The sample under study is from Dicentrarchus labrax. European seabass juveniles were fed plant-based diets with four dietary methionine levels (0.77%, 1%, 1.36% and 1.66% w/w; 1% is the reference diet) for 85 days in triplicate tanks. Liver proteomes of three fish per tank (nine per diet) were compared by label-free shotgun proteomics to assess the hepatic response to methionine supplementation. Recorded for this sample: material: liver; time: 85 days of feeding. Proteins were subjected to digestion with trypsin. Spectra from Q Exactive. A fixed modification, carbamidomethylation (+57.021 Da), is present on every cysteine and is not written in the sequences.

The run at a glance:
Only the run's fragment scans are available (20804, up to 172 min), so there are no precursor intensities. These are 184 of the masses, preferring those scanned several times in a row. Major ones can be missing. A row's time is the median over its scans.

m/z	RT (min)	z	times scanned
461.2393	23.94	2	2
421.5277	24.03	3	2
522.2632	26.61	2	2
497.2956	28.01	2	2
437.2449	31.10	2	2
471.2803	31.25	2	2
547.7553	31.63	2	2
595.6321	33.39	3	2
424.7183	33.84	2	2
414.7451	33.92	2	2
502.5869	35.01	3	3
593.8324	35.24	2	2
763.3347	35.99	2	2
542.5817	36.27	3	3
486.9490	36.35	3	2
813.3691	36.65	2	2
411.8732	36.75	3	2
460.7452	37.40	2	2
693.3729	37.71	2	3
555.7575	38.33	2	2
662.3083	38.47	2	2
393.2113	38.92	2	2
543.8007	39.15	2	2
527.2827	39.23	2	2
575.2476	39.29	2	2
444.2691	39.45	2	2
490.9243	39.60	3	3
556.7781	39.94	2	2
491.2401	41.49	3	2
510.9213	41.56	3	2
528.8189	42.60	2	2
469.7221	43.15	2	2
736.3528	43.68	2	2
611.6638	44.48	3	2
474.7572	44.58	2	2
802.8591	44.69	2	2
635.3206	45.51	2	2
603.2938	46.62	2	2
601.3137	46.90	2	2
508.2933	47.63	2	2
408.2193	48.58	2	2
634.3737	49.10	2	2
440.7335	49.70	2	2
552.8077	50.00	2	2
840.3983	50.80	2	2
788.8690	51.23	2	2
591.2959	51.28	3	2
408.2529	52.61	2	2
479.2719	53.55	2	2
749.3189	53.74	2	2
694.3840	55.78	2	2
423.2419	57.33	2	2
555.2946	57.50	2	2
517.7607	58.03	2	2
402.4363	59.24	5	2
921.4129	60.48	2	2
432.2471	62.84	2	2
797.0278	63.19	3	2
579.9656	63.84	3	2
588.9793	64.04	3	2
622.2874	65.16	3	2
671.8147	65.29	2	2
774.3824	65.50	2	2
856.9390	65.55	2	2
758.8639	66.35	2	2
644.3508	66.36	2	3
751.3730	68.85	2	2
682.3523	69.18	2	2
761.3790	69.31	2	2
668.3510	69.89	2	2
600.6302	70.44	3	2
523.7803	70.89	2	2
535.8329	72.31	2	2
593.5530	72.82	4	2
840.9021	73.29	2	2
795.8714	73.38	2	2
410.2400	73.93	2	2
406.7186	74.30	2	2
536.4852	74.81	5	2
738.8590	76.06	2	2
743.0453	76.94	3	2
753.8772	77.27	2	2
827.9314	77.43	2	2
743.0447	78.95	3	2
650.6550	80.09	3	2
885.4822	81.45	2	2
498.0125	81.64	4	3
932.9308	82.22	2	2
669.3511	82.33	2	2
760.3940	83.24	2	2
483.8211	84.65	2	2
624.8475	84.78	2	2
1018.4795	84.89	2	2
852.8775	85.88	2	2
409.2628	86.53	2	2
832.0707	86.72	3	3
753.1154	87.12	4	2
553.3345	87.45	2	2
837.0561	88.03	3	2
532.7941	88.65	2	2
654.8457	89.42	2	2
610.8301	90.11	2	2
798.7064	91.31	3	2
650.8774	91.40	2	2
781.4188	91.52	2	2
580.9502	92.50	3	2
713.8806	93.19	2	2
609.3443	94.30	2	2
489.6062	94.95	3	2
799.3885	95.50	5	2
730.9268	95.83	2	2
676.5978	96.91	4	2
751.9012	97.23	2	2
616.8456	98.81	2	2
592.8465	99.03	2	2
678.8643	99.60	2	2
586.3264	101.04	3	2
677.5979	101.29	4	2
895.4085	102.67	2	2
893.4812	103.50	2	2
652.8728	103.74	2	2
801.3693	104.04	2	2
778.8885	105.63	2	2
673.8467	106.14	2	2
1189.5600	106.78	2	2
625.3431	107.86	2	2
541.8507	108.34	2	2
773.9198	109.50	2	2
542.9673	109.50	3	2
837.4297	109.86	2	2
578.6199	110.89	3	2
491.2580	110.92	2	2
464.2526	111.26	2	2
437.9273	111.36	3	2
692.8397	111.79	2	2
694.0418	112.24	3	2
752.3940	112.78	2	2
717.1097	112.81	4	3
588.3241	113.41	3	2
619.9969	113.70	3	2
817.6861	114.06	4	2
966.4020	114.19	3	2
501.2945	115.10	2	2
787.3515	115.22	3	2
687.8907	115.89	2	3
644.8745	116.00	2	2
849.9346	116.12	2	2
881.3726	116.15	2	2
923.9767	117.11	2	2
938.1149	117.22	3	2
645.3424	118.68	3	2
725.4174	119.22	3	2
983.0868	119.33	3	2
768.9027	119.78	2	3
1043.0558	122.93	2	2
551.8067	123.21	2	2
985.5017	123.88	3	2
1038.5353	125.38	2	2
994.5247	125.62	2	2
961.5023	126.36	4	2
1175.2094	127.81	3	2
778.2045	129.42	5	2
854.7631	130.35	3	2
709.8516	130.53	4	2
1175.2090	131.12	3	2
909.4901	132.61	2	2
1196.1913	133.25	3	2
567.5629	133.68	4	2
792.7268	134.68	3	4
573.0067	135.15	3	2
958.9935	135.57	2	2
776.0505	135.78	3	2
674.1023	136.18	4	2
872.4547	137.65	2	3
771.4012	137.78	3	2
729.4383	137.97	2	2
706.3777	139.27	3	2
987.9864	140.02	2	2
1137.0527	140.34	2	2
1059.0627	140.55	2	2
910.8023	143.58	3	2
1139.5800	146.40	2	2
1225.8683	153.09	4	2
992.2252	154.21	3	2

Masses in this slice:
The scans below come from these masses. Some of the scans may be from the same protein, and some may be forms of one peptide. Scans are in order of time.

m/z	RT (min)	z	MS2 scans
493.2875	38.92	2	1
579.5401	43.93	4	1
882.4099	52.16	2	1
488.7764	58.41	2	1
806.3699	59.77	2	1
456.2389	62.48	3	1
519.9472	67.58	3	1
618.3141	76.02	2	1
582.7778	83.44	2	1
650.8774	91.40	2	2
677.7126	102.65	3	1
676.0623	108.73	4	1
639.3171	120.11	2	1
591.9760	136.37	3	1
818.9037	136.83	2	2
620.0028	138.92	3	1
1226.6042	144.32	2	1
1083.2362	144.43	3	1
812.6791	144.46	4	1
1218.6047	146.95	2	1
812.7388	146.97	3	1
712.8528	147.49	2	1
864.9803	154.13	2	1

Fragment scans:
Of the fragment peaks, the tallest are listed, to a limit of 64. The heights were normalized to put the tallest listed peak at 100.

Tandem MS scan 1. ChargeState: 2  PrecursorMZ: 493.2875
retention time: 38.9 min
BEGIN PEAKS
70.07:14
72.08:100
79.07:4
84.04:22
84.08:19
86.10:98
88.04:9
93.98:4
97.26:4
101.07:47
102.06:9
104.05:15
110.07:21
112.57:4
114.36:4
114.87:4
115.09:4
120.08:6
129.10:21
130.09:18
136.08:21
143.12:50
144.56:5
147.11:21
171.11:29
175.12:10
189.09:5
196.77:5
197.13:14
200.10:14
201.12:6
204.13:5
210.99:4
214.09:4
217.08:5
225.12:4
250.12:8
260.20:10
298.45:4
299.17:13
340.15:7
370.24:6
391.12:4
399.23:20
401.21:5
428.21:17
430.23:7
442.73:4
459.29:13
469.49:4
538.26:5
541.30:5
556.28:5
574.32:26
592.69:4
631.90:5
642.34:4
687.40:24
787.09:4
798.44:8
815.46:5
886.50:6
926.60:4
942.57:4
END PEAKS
Possible identities:
1. VAQLDAQLK: 99%
Assigned peaks:
y1	147.11
y2	260.20
y4	459.29
y5	574.32
y6	687.40
y7	815.46
y8	886.50
b2	171.11
b3	299.17
y1-H2O	129.10
y1-NH3	130.09
y3-H2O	370.24
y7-NH3	798.44
y7-H2O 2+	399.23
a2	143.12
AQ internal	200.10
AQLD internal	428.21
immonium V	72.08
immonium Q-NH3	84.04
immonium K-NH3	84.08
immonium L/I	86.10
immonium D	88.04
immonium Q	101.07

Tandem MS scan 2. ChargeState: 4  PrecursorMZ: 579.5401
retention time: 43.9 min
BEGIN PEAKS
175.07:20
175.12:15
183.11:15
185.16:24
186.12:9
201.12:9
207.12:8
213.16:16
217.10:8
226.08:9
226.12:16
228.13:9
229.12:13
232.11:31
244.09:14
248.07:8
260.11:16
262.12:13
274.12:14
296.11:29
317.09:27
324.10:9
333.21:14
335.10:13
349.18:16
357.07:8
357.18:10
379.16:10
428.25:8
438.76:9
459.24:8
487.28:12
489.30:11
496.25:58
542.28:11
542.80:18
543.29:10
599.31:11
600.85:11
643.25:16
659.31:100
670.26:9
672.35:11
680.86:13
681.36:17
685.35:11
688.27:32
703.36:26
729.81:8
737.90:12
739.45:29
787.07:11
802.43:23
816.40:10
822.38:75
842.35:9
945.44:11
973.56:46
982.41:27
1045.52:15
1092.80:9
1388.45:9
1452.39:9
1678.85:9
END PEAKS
Possible identities:
1. SPQCTNPGLCVQPHHIGVSVK: 90%
Assigned peaks:
y3	333.21
y5	489.30
y7	739.45
y8 2+	438.76
y9	973.56
y9 2+	487.28
y11 2+	600.85
y12 2+	680.86
y15 3+	543.29
b6	688.27
b8	842.35
y10-NH3 2+	542.80
y12-NH3 2+	672.35
b6-H2O	670.26
y12 2+ iso1	681.36

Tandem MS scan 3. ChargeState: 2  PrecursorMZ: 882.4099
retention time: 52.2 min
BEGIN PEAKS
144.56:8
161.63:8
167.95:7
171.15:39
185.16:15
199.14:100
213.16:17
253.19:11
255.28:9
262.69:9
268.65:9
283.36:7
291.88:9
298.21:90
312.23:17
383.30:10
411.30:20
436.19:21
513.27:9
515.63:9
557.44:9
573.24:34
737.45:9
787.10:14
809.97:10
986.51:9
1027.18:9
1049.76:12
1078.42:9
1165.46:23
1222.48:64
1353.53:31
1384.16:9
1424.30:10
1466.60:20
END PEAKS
Possible identities:
1. VVVLMGSTSDMAHCEK: 99%
Assigned peaks:
y3	436.19
y4	573.24
y9	1078.42
y10	1165.46
y11	1222.48
y12	1353.53
y13	1466.60
b2	199.14
b3	298.21
b4	411.30
a2	171.15
a4	383.30
VL-CO internal	185.16
VL internal	213.16
VVL internal	312.23

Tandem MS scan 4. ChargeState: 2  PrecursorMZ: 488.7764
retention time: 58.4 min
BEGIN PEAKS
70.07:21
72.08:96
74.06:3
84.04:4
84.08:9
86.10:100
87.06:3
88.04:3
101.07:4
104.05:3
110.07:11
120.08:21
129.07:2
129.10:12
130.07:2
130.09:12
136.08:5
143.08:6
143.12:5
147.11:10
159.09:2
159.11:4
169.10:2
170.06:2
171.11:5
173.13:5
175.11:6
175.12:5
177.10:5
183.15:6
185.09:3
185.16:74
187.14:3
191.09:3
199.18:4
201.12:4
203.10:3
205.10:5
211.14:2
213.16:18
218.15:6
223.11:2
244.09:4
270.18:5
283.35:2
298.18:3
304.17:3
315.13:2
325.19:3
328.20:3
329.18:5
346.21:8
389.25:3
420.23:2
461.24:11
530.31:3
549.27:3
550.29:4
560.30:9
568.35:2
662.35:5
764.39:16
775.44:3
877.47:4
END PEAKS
Possible identities:
1. VLGFVN(+0.98)QAK: 99%
Assigned peaks:
y1	147.11
y2	218.15
y3	346.21
y4	461.24
y5	560.30
y7	764.39
y8	877.47
b2	213.16
b3	270.18
y1-H2O	129.10
y1-NH3	130.09
y2-NH3	201.12
y3-H2O	328.20
y3-NH3	329.18
a2	185.16
LG-CO internal	143.12
LG internal	171.11
GF-CO internal	177.10
GF internal	205.10
N(+0.98)Q internal	244.09
GFV internal	304.17
N(+0.98)QA internal	315.13
immonium V	72.08
immonium Q-NH3	84.04
immonium K-NH3	84.08
immonium L/I	86.10
immonium Q	101.07
immonium F	120.08

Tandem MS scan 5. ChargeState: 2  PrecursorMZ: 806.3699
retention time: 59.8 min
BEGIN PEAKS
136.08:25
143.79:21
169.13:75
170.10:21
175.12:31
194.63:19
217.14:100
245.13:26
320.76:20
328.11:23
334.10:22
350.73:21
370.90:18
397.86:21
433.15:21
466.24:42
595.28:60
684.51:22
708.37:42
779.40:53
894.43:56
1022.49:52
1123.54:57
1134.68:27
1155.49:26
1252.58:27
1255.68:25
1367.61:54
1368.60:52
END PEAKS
Possible identities:
1. IMDETQDAIEYQR: 99%
Assigned peaks:
y1	175.12
y3	466.24
y4	595.28
y5	708.37
y6	779.40
y7	894.43
y8	1022.49
y9	1123.54
y10	1252.58
y11	1367.61
b2	245.13
a2	217.14
immonium Y	136.08

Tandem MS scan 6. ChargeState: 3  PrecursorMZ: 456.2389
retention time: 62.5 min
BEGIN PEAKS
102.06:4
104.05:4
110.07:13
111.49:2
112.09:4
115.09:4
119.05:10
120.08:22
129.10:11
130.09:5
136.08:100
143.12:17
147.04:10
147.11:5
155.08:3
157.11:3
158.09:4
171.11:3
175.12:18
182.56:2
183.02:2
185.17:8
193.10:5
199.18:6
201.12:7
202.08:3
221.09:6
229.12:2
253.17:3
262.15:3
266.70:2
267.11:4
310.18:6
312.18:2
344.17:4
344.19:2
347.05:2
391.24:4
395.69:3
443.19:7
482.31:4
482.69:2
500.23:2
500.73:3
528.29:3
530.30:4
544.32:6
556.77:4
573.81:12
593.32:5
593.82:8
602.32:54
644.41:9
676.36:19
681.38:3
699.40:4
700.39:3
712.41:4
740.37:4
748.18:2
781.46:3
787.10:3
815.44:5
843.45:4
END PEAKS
Possible identities:
1. YGSNIRPAFWR: 99%
Assigned peaks:
y1	175.12
y5	676.36
y8 2+	530.30
y9 2+	573.81
y10 2+	602.32
b2	221.09
y1-H2O	157.11
y1-NH3	158.09
y2-NH3	344.17
y6-NH3	815.44
y10-H2O 2+	593.32
a2	193.10
SN internal	202.08
immonium R-NH3	112.09
immonium F	120.08
immonium Y	136.08

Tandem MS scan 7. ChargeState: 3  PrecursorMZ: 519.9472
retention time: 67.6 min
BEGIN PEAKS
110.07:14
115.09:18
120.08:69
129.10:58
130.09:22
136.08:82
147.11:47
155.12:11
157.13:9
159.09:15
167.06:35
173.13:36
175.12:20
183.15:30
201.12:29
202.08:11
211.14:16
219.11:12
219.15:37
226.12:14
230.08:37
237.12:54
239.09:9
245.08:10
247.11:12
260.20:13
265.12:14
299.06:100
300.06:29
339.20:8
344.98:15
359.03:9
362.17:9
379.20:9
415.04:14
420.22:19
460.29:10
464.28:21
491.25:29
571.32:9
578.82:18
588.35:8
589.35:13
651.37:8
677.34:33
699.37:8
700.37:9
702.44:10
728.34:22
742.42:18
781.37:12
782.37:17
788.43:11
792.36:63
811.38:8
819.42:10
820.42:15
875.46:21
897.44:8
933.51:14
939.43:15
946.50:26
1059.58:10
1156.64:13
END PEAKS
Possible identities:
1. LSSNPLASHDYILK: 99%
Assigned peaks:
y1	147.11
y2	260.20
y5	651.37
y6	788.43
y7	875.46
y8	946.50
y9	1059.58
y10	1156.64
y10 2+	578.82
b2	201.12
y1-H2O	129.10
y1-NH3	130.09
a2	173.13
immonium H	110.07
immonium Y	136.08

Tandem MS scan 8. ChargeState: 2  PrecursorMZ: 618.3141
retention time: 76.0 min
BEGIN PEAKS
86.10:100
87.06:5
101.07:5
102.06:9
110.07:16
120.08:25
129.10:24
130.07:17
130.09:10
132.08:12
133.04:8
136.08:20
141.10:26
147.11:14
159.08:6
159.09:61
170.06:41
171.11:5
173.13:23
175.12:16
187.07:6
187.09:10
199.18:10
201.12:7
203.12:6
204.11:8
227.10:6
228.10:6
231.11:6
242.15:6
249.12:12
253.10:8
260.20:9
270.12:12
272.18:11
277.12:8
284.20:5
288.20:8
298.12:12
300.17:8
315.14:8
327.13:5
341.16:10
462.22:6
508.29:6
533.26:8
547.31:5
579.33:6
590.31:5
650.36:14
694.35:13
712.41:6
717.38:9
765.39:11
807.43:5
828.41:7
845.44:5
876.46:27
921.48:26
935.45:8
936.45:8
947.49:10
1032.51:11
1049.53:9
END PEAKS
Possible identities:
1. WQNLYNEIR: 99%
Assigned peaks:
y1	175.12
y2	288.20
y5	694.35
y6	807.43
y7	921.48
y8	1049.53
b2	315.14
y8-NH3	1032.51
b2-NH3	298.12
immonium L/I	86.10
immonium N	87.06
immonium Q	101.07
immonium E	102.06
immonium Y	136.08
immonium W	159.09

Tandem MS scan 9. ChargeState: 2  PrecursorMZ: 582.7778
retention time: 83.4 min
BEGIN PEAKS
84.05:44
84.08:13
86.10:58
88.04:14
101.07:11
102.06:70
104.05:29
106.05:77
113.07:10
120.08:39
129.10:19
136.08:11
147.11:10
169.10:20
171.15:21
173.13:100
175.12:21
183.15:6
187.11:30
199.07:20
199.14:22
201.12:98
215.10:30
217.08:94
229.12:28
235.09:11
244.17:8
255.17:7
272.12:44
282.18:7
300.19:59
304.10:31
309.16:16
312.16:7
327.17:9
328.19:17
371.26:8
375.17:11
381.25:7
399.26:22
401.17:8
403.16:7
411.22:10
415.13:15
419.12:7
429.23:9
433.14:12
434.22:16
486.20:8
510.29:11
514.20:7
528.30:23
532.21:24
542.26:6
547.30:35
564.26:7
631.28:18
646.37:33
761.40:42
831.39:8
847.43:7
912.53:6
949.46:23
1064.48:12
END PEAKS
Possible identities:
1. TVVVEMGDVES: 99%
Assigned peaks:
y1	106.05
y2	235.09
b2	201.12
b3	300.19
b4	399.26
b5	528.30
b8	831.39
y1-H2O	88.04
y2-H2O	217.08
b3-H2O	282.18
b4-H2O	381.25
b5-H2O	510.29
a2	173.13
a4	371.26
GDV internal	272.12
MGD internal	304.10
VVE internal	328.19
GDVE internal	401.17
MGDV internal	403.16
EMGD internal	433.14
immonium E-H2O	84.05
immonium E	102.06
immonium M	104.05

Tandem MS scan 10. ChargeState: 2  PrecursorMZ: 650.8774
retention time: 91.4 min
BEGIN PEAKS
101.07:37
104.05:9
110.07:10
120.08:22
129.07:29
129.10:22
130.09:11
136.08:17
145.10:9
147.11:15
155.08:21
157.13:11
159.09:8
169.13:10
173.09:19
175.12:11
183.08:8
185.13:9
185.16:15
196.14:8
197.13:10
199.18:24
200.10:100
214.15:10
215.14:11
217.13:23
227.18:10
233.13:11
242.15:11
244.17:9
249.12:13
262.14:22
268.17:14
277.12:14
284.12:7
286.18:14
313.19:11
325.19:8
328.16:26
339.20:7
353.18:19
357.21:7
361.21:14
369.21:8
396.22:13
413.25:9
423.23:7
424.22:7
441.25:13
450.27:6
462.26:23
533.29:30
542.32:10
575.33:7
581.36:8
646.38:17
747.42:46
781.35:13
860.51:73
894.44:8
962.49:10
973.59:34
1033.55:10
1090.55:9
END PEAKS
Possible identities:
1. GAAQILTLATVDK: 99%
Assigned peaks:
y1	147.11
y2	262.14
y3	361.21
y4	462.26
y5	533.29
y6	646.38
y7	747.42
y8	860.51
y9	973.59
b2	129.07
b3	200.10
b4	328.16
b5	441.25
y1-H2O	129.10
y1-NH3	130.09
y10-H2O 2+	542.32
b5-H2O	423.23
b5-NH3	424.22
a2	101.07
a5	413.25
AT-CO internal	145.10
AT-H2O internal	155.08
LA-CO internal	157.13
AT internal	173.09
LA internal	185.13
LT-H2O internal	197.13
IL-CO internal	199.18
QI-CO internal	214.15
LT internal	215.14
IL internal	227.18
QI internal	242.15
TLA-H2O internal	268.17
TLA internal	286.18
AQI internal	313.19

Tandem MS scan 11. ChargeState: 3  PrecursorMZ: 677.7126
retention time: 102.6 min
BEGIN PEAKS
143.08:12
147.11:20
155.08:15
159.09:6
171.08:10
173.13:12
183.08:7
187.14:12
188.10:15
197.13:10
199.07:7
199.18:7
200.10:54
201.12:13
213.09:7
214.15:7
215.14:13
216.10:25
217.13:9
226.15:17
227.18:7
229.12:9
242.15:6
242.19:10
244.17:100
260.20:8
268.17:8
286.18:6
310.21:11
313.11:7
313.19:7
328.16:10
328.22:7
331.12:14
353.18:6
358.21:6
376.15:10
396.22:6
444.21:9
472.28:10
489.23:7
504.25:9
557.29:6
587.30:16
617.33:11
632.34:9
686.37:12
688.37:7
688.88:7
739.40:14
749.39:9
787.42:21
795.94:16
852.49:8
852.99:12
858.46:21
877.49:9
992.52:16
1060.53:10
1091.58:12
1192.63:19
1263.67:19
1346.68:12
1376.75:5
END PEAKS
Compared with scan 10, this peptide measures about 730.38 Da heavier. The peaks in common include that scan's b3, b4 and y1. Moved by the same mass: that scan's y2 to 992.52 (y8 here), y3 to 1091.58 (y9 here), y4 to 1192.63 (y10 here), y5 to 1263.67 (y11 here), y6 to 1376.75 (y12 here).
Possible identities:
1. GAAQILTLATVDKNNNFLK: 99%
Assigned peaks:
y1	147.11
y2	260.20
y6	749.39
y7	877.49
y8	992.52
y9	1091.58
y10	1192.63
y11	1263.67
y11 2+	632.34
y12	1376.75
y12 2+	688.88
y13 2+	739.40
y14 2+	795.94
y15 2+	852.49
b3	200.10
b4	328.16
y2-H2O	242.19
TLA-H2O internal	268.17
TLA internal	286.18
ILT-H2O internal	310.21
AQI internal	313.19
ILT internal	328.22
y15 2+ iso1	852.99

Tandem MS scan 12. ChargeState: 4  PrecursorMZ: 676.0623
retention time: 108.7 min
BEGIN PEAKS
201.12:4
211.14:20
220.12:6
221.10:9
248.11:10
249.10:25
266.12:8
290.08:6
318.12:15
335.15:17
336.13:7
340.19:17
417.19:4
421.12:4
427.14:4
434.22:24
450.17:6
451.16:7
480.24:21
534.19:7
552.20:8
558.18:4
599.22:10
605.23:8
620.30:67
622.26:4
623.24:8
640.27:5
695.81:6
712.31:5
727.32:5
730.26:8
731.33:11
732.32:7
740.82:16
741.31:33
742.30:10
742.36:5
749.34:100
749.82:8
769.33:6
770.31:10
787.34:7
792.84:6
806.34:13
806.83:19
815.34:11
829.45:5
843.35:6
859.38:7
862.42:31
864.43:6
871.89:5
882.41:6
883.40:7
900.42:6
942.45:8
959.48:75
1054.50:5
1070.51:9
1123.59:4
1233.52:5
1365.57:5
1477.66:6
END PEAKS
Possible identities:
1. QHSDTAFIATHCEMIPIEWVCR: 99%
Assigned peaks:
y2	335.15
y3	434.22
y4	620.30
y5	749.34
y6	862.42
y7	959.48
y7 2+	480.24
b2	266.12
b6	640.27
b7	787.34
b8	900.42
b13 2+	749.82
b14 2+	815.34
b15 2+	871.89
y2-NH3	318.12
y3-NH3	417.19
y5-H2O	731.33
y5-NH3	732.32
y7-NH3	942.45
b2-H2O	248.11
b2-NH3	249.10
b3-NH3	336.13
b4-H2O	450.17
b4-NH3	451.16
b5-NH3	552.20
b6-H2O	622.26
b6-NH3	623.24
b7-H2O	769.33
b7-NH3	770.31
b8-H2O	882.41
b8-NH3	883.40
b10-H2O	1054.50
b13-H2O 2+	740.82
b13-NH3 2+	741.31
b14-H2O 2+	806.34
b14-NH3 2+	806.83
IP internal	211.14
CE internal	290.08
PIE internal	340.19
CEM internal	421.12
HCE internal	427.14
HCEM internal	558.18

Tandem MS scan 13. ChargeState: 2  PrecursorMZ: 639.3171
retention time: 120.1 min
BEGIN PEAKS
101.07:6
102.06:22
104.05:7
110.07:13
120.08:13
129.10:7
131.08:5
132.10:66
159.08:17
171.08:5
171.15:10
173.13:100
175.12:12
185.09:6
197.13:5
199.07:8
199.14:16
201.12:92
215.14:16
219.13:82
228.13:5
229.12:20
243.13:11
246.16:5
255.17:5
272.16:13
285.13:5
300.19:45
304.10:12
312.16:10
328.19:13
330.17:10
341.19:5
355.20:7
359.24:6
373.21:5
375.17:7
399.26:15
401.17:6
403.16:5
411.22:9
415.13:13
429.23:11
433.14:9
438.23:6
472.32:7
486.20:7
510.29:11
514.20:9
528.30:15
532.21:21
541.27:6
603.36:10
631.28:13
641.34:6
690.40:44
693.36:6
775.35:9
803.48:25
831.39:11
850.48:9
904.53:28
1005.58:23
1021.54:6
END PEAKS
Against scan 9, this peptide measures about 113.08 Da heavier. Shared peaks include that scan's b2, b3, b4, b5 and b8. Shifted by that mass: that scan's y1 to 219.13 (y2 here).
Possible identities:
1. TVVVEMGDVESL: 99%
Assigned peaks:
y1	132.10
y2	219.13
b2	201.12
b3	300.19
b4	399.26
b5	528.30
b8	831.39
y3-H2O	330.17
y4-H2O	429.23
b5-H2O	510.29
b6-H2O	641.34
a2	173.13
VV-CO internal	171.15
VV internal	199.14
VE internal	229.12
MGD internal	304.10
VVE internal	328.19
GDVE internal	401.17
MGDV internal	403.16
EMGD internal	433.14
immonium E	102.06
immonium M	104.05

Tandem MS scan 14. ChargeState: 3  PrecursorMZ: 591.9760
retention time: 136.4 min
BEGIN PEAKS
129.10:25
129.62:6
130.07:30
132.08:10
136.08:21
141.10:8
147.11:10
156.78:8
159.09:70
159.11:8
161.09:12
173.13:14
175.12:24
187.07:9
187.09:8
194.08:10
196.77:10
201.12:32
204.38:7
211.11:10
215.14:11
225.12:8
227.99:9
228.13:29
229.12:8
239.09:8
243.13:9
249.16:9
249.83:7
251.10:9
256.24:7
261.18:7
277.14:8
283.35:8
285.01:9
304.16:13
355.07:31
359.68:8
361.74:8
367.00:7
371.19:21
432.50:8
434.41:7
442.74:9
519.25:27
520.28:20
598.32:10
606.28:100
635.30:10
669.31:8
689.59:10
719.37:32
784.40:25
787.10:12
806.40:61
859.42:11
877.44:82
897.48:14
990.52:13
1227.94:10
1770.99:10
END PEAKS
Possible identities:
1. VQLEQWLASLSSQER: 99%
Assigned peaks:
y1	175.12
y2	304.16
y4	519.25
y5	606.28
y6	719.37
y7	806.40
y8	877.44
y9	990.52
b2	228.13
b5	598.32
b6	784.40
b7	897.48
y8-H2O	859.42
b2-NH3	211.11
SL-CO internal	173.13
SL internal	201.12
LE-CO internal	215.14
LE-H2O internal	225.12
LE internal	243.13
QLE internal	371.19
immonium W	159.09

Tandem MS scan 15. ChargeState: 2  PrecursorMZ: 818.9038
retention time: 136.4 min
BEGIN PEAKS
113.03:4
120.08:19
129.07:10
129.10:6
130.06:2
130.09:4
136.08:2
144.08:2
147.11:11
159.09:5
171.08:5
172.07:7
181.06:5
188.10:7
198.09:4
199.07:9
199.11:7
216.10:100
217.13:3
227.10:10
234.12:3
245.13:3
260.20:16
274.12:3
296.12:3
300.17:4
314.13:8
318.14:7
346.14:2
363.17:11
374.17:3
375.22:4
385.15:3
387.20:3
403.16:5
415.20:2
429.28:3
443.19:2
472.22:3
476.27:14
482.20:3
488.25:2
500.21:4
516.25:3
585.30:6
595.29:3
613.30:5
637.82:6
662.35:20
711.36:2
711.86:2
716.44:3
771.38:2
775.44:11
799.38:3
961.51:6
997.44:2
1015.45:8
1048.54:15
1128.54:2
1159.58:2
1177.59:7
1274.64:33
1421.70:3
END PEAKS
Possible identities: unassigned

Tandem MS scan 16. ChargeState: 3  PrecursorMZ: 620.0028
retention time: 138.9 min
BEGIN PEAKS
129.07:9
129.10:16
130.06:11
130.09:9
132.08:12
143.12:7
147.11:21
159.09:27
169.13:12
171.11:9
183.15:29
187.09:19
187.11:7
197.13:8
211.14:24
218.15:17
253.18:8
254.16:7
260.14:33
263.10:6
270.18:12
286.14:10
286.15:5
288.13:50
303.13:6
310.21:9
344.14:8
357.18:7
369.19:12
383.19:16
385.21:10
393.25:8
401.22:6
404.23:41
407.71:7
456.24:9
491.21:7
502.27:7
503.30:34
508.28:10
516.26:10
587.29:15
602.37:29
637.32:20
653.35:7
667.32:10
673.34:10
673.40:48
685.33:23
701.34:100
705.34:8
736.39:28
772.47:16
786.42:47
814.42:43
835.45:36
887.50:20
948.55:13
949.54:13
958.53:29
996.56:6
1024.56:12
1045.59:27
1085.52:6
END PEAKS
Possible identities: unidentified

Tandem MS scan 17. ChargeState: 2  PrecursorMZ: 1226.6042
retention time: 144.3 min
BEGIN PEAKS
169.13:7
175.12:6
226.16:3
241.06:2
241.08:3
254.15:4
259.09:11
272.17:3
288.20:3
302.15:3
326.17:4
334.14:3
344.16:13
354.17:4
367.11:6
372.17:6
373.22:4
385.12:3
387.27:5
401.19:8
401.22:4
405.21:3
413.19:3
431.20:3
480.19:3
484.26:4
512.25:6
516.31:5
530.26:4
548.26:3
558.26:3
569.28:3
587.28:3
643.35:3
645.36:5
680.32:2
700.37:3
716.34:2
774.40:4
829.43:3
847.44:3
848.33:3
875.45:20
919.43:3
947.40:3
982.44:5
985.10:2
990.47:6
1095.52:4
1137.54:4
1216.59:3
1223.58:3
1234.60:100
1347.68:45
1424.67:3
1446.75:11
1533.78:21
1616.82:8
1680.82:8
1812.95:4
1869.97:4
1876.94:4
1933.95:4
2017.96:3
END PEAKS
Possible identities:
1. EEIFGPVM(+15.99)SVLPFDTEEEVIR: 99%
Assigned peaks:
y1	175.12
y2	288.20
y3	387.27
y4	516.31
y5	645.36
y6	774.40
y7	875.45
y8	990.47
y9	1137.54
y10	1234.60
y11	1347.68
y12	1446.75
y13	1533.78
y14	1680.82
y16	1876.94
y17	1933.95
b2	259.09
b3	372.17
b8	919.43
y10-H2O	1216.59
y14-CH4SO	1616.82
y16-CH4SO	1812.95
y17-CH4SO	1869.97
b2-H2O	241.08
b3-H2O	354.17
b5-H2O	558.26
GPV internal	254.15
FGP internal	302.15
VM(+15.99)S internal	334.14
PVM(+15.99) internal	344.16
GPVM(+15.99) internal	401.19
FGPV internal	401.22
PVM(+15.99)S internal	431.20
PVM(+15.99)SV internal	530.26
PVM(+15.99)SVL internal	643.35

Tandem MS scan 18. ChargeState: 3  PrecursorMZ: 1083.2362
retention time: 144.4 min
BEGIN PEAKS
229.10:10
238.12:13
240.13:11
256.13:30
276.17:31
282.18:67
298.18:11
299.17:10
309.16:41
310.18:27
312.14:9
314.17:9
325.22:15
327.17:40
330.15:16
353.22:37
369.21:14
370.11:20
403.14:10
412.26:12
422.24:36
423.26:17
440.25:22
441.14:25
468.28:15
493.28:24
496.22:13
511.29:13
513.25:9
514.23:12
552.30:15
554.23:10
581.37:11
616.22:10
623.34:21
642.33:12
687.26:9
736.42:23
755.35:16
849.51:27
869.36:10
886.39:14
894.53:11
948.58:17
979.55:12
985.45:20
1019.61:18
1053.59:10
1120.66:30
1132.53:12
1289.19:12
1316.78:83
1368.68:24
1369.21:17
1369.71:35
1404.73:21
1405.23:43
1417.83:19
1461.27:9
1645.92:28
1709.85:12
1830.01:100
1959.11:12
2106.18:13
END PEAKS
Possible identities:
1. SAPALACGNAMVFKPSPMTPVTAVILAEIYK: 99%
Assigned peaks:
y2	310.18
y3	423.26
y4	552.30
y5	623.34
y6	736.42
y7	849.51
y8	948.58
y9	1019.61
y10	1120.66
y12	1316.78
y13	1417.83
y15	1645.92
y17	1830.01
y18 2+	979.55
y24 2+	1289.19
y25 2+	1369.21
y26 2+	1404.73
y27 2+	1461.27
b3	256.13
b4	327.17
b5	440.25
b6	511.29
b3-H2O	238.12
b4-H2O	309.16
b5-H2O	422.24
b6-H2O	493.28
a4	299.17
a5	412.26
PM internal	229.10
APA internal	240.13
FK internal	276.17
PAL internal	282.18
TPV internal	298.18
PMT-H2O internal	312.14
LAE internal	314.17
PMT internal	330.15
APAL internal	353.22
PVTA internal	369.21
ACGN internal	403.14
PVTAV internal	468.28
PALAC internal	513.25
PSPMT internal	514.23
PVTAVI internal	581.37
y25 2+ iso1	1369.71
y26 2+ iso1	1405.23

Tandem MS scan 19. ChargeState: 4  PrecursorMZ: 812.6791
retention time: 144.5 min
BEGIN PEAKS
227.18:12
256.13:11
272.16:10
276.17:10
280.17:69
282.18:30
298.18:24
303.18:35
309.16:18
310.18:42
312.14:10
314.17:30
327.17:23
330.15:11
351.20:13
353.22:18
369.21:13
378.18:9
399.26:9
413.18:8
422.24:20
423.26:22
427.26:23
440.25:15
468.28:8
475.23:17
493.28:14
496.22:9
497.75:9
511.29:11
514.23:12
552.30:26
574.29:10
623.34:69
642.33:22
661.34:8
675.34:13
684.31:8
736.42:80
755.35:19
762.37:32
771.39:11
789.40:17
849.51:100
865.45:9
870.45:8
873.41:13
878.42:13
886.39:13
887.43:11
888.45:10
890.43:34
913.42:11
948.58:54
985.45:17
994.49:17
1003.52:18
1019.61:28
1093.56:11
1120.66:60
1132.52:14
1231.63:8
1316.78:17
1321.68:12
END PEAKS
Same neutral mass as scan 18, in a different charge state and at about the same time. Shared peaks include scan 18's y4, y5, y6, y7, y8, y9, y10 and y12.
Possible identities:
1. SAPALACGNAMVFKPSPMTPVTAVILAEIYK: 99%
Assigned peaks:
y2	310.18
y3	423.26
y4	552.30
y5	623.34
y6	736.42
y7	849.51
y8	948.58
y9	1019.61
y10	1120.66
y12	1316.78
b3	256.13
b4	327.17
b5	440.25
b6	511.29
b10	913.42
b4-H2O	309.16
b5-H2O	422.24
b6-H2O	493.28
IL internal	227.18
VTA internal	272.16
FK internal	276.17
TPV-H2O internal	280.17
PAL internal	282.18
TPV internal	298.18
PMT-H2O internal	312.14
LAE internal	314.17
PMT internal	330.15
APAL internal	353.22
PVTA internal	369.21
PSPM internal	413.18
ILAE internal	427.26
PVTAV internal	468.28
PSPMT internal	514.23

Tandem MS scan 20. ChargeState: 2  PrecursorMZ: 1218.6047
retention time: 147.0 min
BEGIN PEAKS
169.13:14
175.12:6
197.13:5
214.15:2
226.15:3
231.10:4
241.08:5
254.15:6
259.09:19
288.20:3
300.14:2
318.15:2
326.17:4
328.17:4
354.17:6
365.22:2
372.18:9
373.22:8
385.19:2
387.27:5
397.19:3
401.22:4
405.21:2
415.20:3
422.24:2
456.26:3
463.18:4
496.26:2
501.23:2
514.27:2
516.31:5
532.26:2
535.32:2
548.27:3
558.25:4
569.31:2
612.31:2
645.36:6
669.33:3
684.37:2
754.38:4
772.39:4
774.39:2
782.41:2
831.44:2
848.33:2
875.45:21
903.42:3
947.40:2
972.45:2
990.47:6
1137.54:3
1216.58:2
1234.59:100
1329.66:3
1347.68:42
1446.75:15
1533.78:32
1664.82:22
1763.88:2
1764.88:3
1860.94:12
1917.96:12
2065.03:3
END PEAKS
Relative to scan 17, this peptide measures about 16.00 Da lighter. Shared peaks include scan 17's y4, y5, y6, y7, y9, y10, y11 and y13. Shifted by that mass: that scan's b8 to 903.42, y14 to 1664.82, y16 to 1860.94, y17 to 1917.96.
Possible identities:
1. EEIFGPVMSVLPFDTEEEVIR: 99%
Assigned peaks:
y1	175.12
y2	288.20
y3	387.27
y4	516.31
y5	645.36
y6	774.39
y7	875.45
y9	1137.54
y10	1234.59
y11	1347.68
y13	1533.78
y14	1664.82
y15	1763.88
y16	1860.94
y17	1917.96
y18	2065.03
b2	259.09
b3	372.18
b7	772.39
b8	903.42
y10-H2O	1216.58
y11-H2O	1329.66
b2-H2O	241.08
b3-H2O	354.17
b4-H2O	501.23
b5-H2O	558.25
b7-H2O	754.38
b9-H2O	972.45
a2	231.10
PV-CO internal	169.13
PV internal	197.13
GPV internal	254.15
VMS-H2O internal	300.14
VMS internal	318.15
PVM internal	328.17
GPVM internal	385.19
FGPV internal	401.22
PVMS internal	415.20
PVMSV internal	514.27
y15 iso1	1764.88

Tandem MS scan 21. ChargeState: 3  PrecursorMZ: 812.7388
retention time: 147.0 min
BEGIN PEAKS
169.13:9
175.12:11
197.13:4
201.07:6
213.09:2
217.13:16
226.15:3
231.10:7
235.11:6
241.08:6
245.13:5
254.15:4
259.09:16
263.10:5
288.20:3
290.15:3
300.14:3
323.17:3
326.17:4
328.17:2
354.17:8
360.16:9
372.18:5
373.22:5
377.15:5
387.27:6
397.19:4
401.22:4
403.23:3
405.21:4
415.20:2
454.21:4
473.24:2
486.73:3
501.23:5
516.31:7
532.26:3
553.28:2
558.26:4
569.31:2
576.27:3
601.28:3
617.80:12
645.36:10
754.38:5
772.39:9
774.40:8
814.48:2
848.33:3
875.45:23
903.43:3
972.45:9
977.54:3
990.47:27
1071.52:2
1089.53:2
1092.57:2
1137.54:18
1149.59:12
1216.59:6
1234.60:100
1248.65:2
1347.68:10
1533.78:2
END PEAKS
The same neutral mass as scan 20, at another charge and at about the same time. Recurring here: scan 20's y4, y5, y6, y7, y9, y10, y11 and y13.
Possible identities:
1. EEIFGPVMSVLPFDTEEEVIR: 99%
Assigned peaks:
y1	175.12
y2	288.20
y3	387.27
y4	516.31
y5	645.36
y6	774.40
y7	875.45
y9	1137.54
y10	1234.60
y10 2+	617.80
y11	1347.68
y13	1533.78
b2	259.09
b3	372.18
b5	576.27
b7	772.39
b8	903.43
b10	1089.53
y10-H2O	1216.59
b2-H2O	241.08
b3-H2O	354.17
b4-H2O	501.23
b5-H2O	558.26
b7-H2O	754.38
b9-H2O	972.45
b10-H2O	1071.52
a2	231.10
PV-CO internal	169.13
PV internal	197.13
PF-CO internal	217.13
FD-CO internal	235.11
PF internal	245.13
GPV internal	254.15
FD internal	263.10
PVM internal	328.17
PFD internal	360.16
FGPV internal	401.22
PVMS internal	415.20
LPFD internal	473.24

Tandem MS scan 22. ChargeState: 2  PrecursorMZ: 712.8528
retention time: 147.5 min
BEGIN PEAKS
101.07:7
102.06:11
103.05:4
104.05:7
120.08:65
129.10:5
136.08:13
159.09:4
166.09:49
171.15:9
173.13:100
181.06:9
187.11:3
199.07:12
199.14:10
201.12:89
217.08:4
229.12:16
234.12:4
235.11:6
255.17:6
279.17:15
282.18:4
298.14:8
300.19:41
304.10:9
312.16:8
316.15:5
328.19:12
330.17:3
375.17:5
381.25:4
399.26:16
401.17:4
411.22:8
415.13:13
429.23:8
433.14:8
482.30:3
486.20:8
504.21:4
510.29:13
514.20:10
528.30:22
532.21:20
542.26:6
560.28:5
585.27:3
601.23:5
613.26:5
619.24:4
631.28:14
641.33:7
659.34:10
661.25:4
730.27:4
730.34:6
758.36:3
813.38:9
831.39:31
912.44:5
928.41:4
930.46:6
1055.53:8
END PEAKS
Compared with scan 13, this peptide measures about 147.07 Da heavier. Shared peaks include that scan's b2, b3, b4, b5 and b8. Shifted by that mass: that scan's y1 to 279.17 (y2 here).
Possible identities:
1. TVVVEMGDVESLF: 99%
Assigned peaks:
y1	166.09
y2	279.17
b2	201.12
b3	300.19
b4	399.26
b5	528.30
b6	659.34
b8	831.39
b9	930.46
b3-H2O	282.18
b4-H2O	381.25
b5-H2O	510.29
b6-H2O	641.33
b8-H2O	813.38
b9-H2O	912.44
a2	173.13
VV-CO internal	171.15
ES-H2O internal	199.07
VV internal	199.14
ES internal	217.08
VE internal	229.12
VES-H2O internal	298.14
MGD internal	304.10
ESL-H2O internal	312.16
VES internal	316.15
VVE internal	328.19
ESL internal	330.17
GDVE internal	401.17
VESL internal	429.23
EMGD internal	433.14
immonium E	102.06
immonium M	104.05
immonium F	120.08

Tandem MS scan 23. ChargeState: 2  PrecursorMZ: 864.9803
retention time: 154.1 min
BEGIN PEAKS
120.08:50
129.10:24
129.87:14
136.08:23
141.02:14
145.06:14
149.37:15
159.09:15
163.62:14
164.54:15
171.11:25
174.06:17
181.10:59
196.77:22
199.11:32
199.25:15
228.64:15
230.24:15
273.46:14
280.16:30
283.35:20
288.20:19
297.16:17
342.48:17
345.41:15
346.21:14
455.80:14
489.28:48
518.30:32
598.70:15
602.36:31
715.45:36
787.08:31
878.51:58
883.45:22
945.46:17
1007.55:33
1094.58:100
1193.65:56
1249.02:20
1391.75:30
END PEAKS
Possible identities:
1. (-17.03)-QLIPTVSEYLLSNLR: 99%
Assigned peaks:
y2	288.20
y4	489.28
y5	602.36
y6	715.45
y7	878.51
y8	1007.55
y9	1094.58
y10	1193.65
y12	1391.75
b5-H2O	518.30
PT-CO internal	171.11
PT-H2O internal	181.10
PT internal	199.11
immonium Y	136.08

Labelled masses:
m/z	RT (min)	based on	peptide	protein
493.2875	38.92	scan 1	VAQLDAQLK	eea1
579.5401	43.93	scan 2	SPQCTNPGLCVQPHHIGVSVK	Nuclear factor 1 (A0A8C4EBQ5)
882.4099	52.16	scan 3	VVVLMGSTSDMAHCEK	paics
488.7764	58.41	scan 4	VLGFVN(+0.98)QAK	Aldehyde dehydrogenase 9 family, member A1a, tandem duplicate 2 (A0A8P4JYZ5)
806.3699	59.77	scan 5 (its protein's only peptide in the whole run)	IMDETQDAIEYQR	chmp6b (rests on one peptide)
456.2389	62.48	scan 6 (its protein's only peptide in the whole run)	YGSNIRPAFWR	tm6sf2a (rests on one peptide)
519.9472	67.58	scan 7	LSSNPLASHDYILK	ergic1
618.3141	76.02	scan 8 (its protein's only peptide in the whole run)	WQNLYNEIR	ptpn2a (rests on one peptide)
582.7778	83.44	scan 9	TVVVEMGDVES	Aldehyde dehydrogenase 9 family, member A1a, tandem duplicate 2 (A0A8P4JYZ5)
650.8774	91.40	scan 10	GAAQILTLATVDK	UDP-glucuronosyltransferase (A0A8P4KL29)
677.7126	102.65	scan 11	GAAQILTLATVDKNNNFLK	UDP-glucuronosyltransferase (A0A8P4KL29)
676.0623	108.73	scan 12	QHSDTAFIATHCEMIPIEWVCR	paics
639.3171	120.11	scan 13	TVVVEMGDVESL	Aldehyde dehydrogenase 9 family, member A1a, tandem duplicate 2 (A0A8P4JYZ5)
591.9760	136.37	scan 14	VQLEQWLASLSSQER	ubtf
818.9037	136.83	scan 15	no label	-
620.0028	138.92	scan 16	no label	-
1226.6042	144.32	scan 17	EEIFGPVM(+15.99)SVLPFDTEEEVIR	Aldehyde dehydrogenase 9 family, member A1a, tandem duplicate 2 (A0A8P4JYZ5)
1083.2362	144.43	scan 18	SAPALACGNAMVFKPSPMTPVTAVILAEIYK	Aldehyde dehydrogenase 9 family, member A1a, tandem duplicate 2 (A0A8P4JYZ5)
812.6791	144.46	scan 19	SAPALACGNAMVFKPSPMTPVTAVILAEIYK	Aldehyde dehydrogenase 9 family, member A1a, tandem duplicate 2 (A0A8P4JYZ5)
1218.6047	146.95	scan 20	EEIFGPVMSVLPFDTEEEVIR	Aldehyde dehydrogenase 9 family, member A1a, tandem duplicate 2 (A0A8P4JYZ5)
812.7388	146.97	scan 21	EEIFGPVMSVLPFDTEEEVIR	Aldehyde dehydrogenase 9 family, member A1a, tandem duplicate 2 (A0A8P4JYZ5)
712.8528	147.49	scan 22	TVVVEMGDVESLF	Aldehyde dehydrogenase 9 family, member A1a, tandem duplicate 2 (A0A8P4JYZ5)
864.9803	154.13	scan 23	(-17.03)-QLIPTVSEYLLSNLR	htt

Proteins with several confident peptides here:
- Scans 3 and 12: 2 peptides of PurE domain-containing protein (paics, A0A8C4F1X2). These scans cover residues 680-701 and 868-883 of its 1025 residues.
- Scans 4, 9, 13, 17, 18, 19, 20, 21 and 22: 6 peptides of Aldehyde dehydrogenase 9 family, member A1a, tandem duplicate 2 (LOC127350611, A0A8P4JYZ5). These scans cover residues 219-249, 391-399, 442-462 and 534-546 of its 546 residues.
- Scans 10 and 11: 2 peptides of UDP-glucuronosyltransferase (LOC127351803, A0A8P4KL29). These scans cover residues 409-427 of its 527 residues.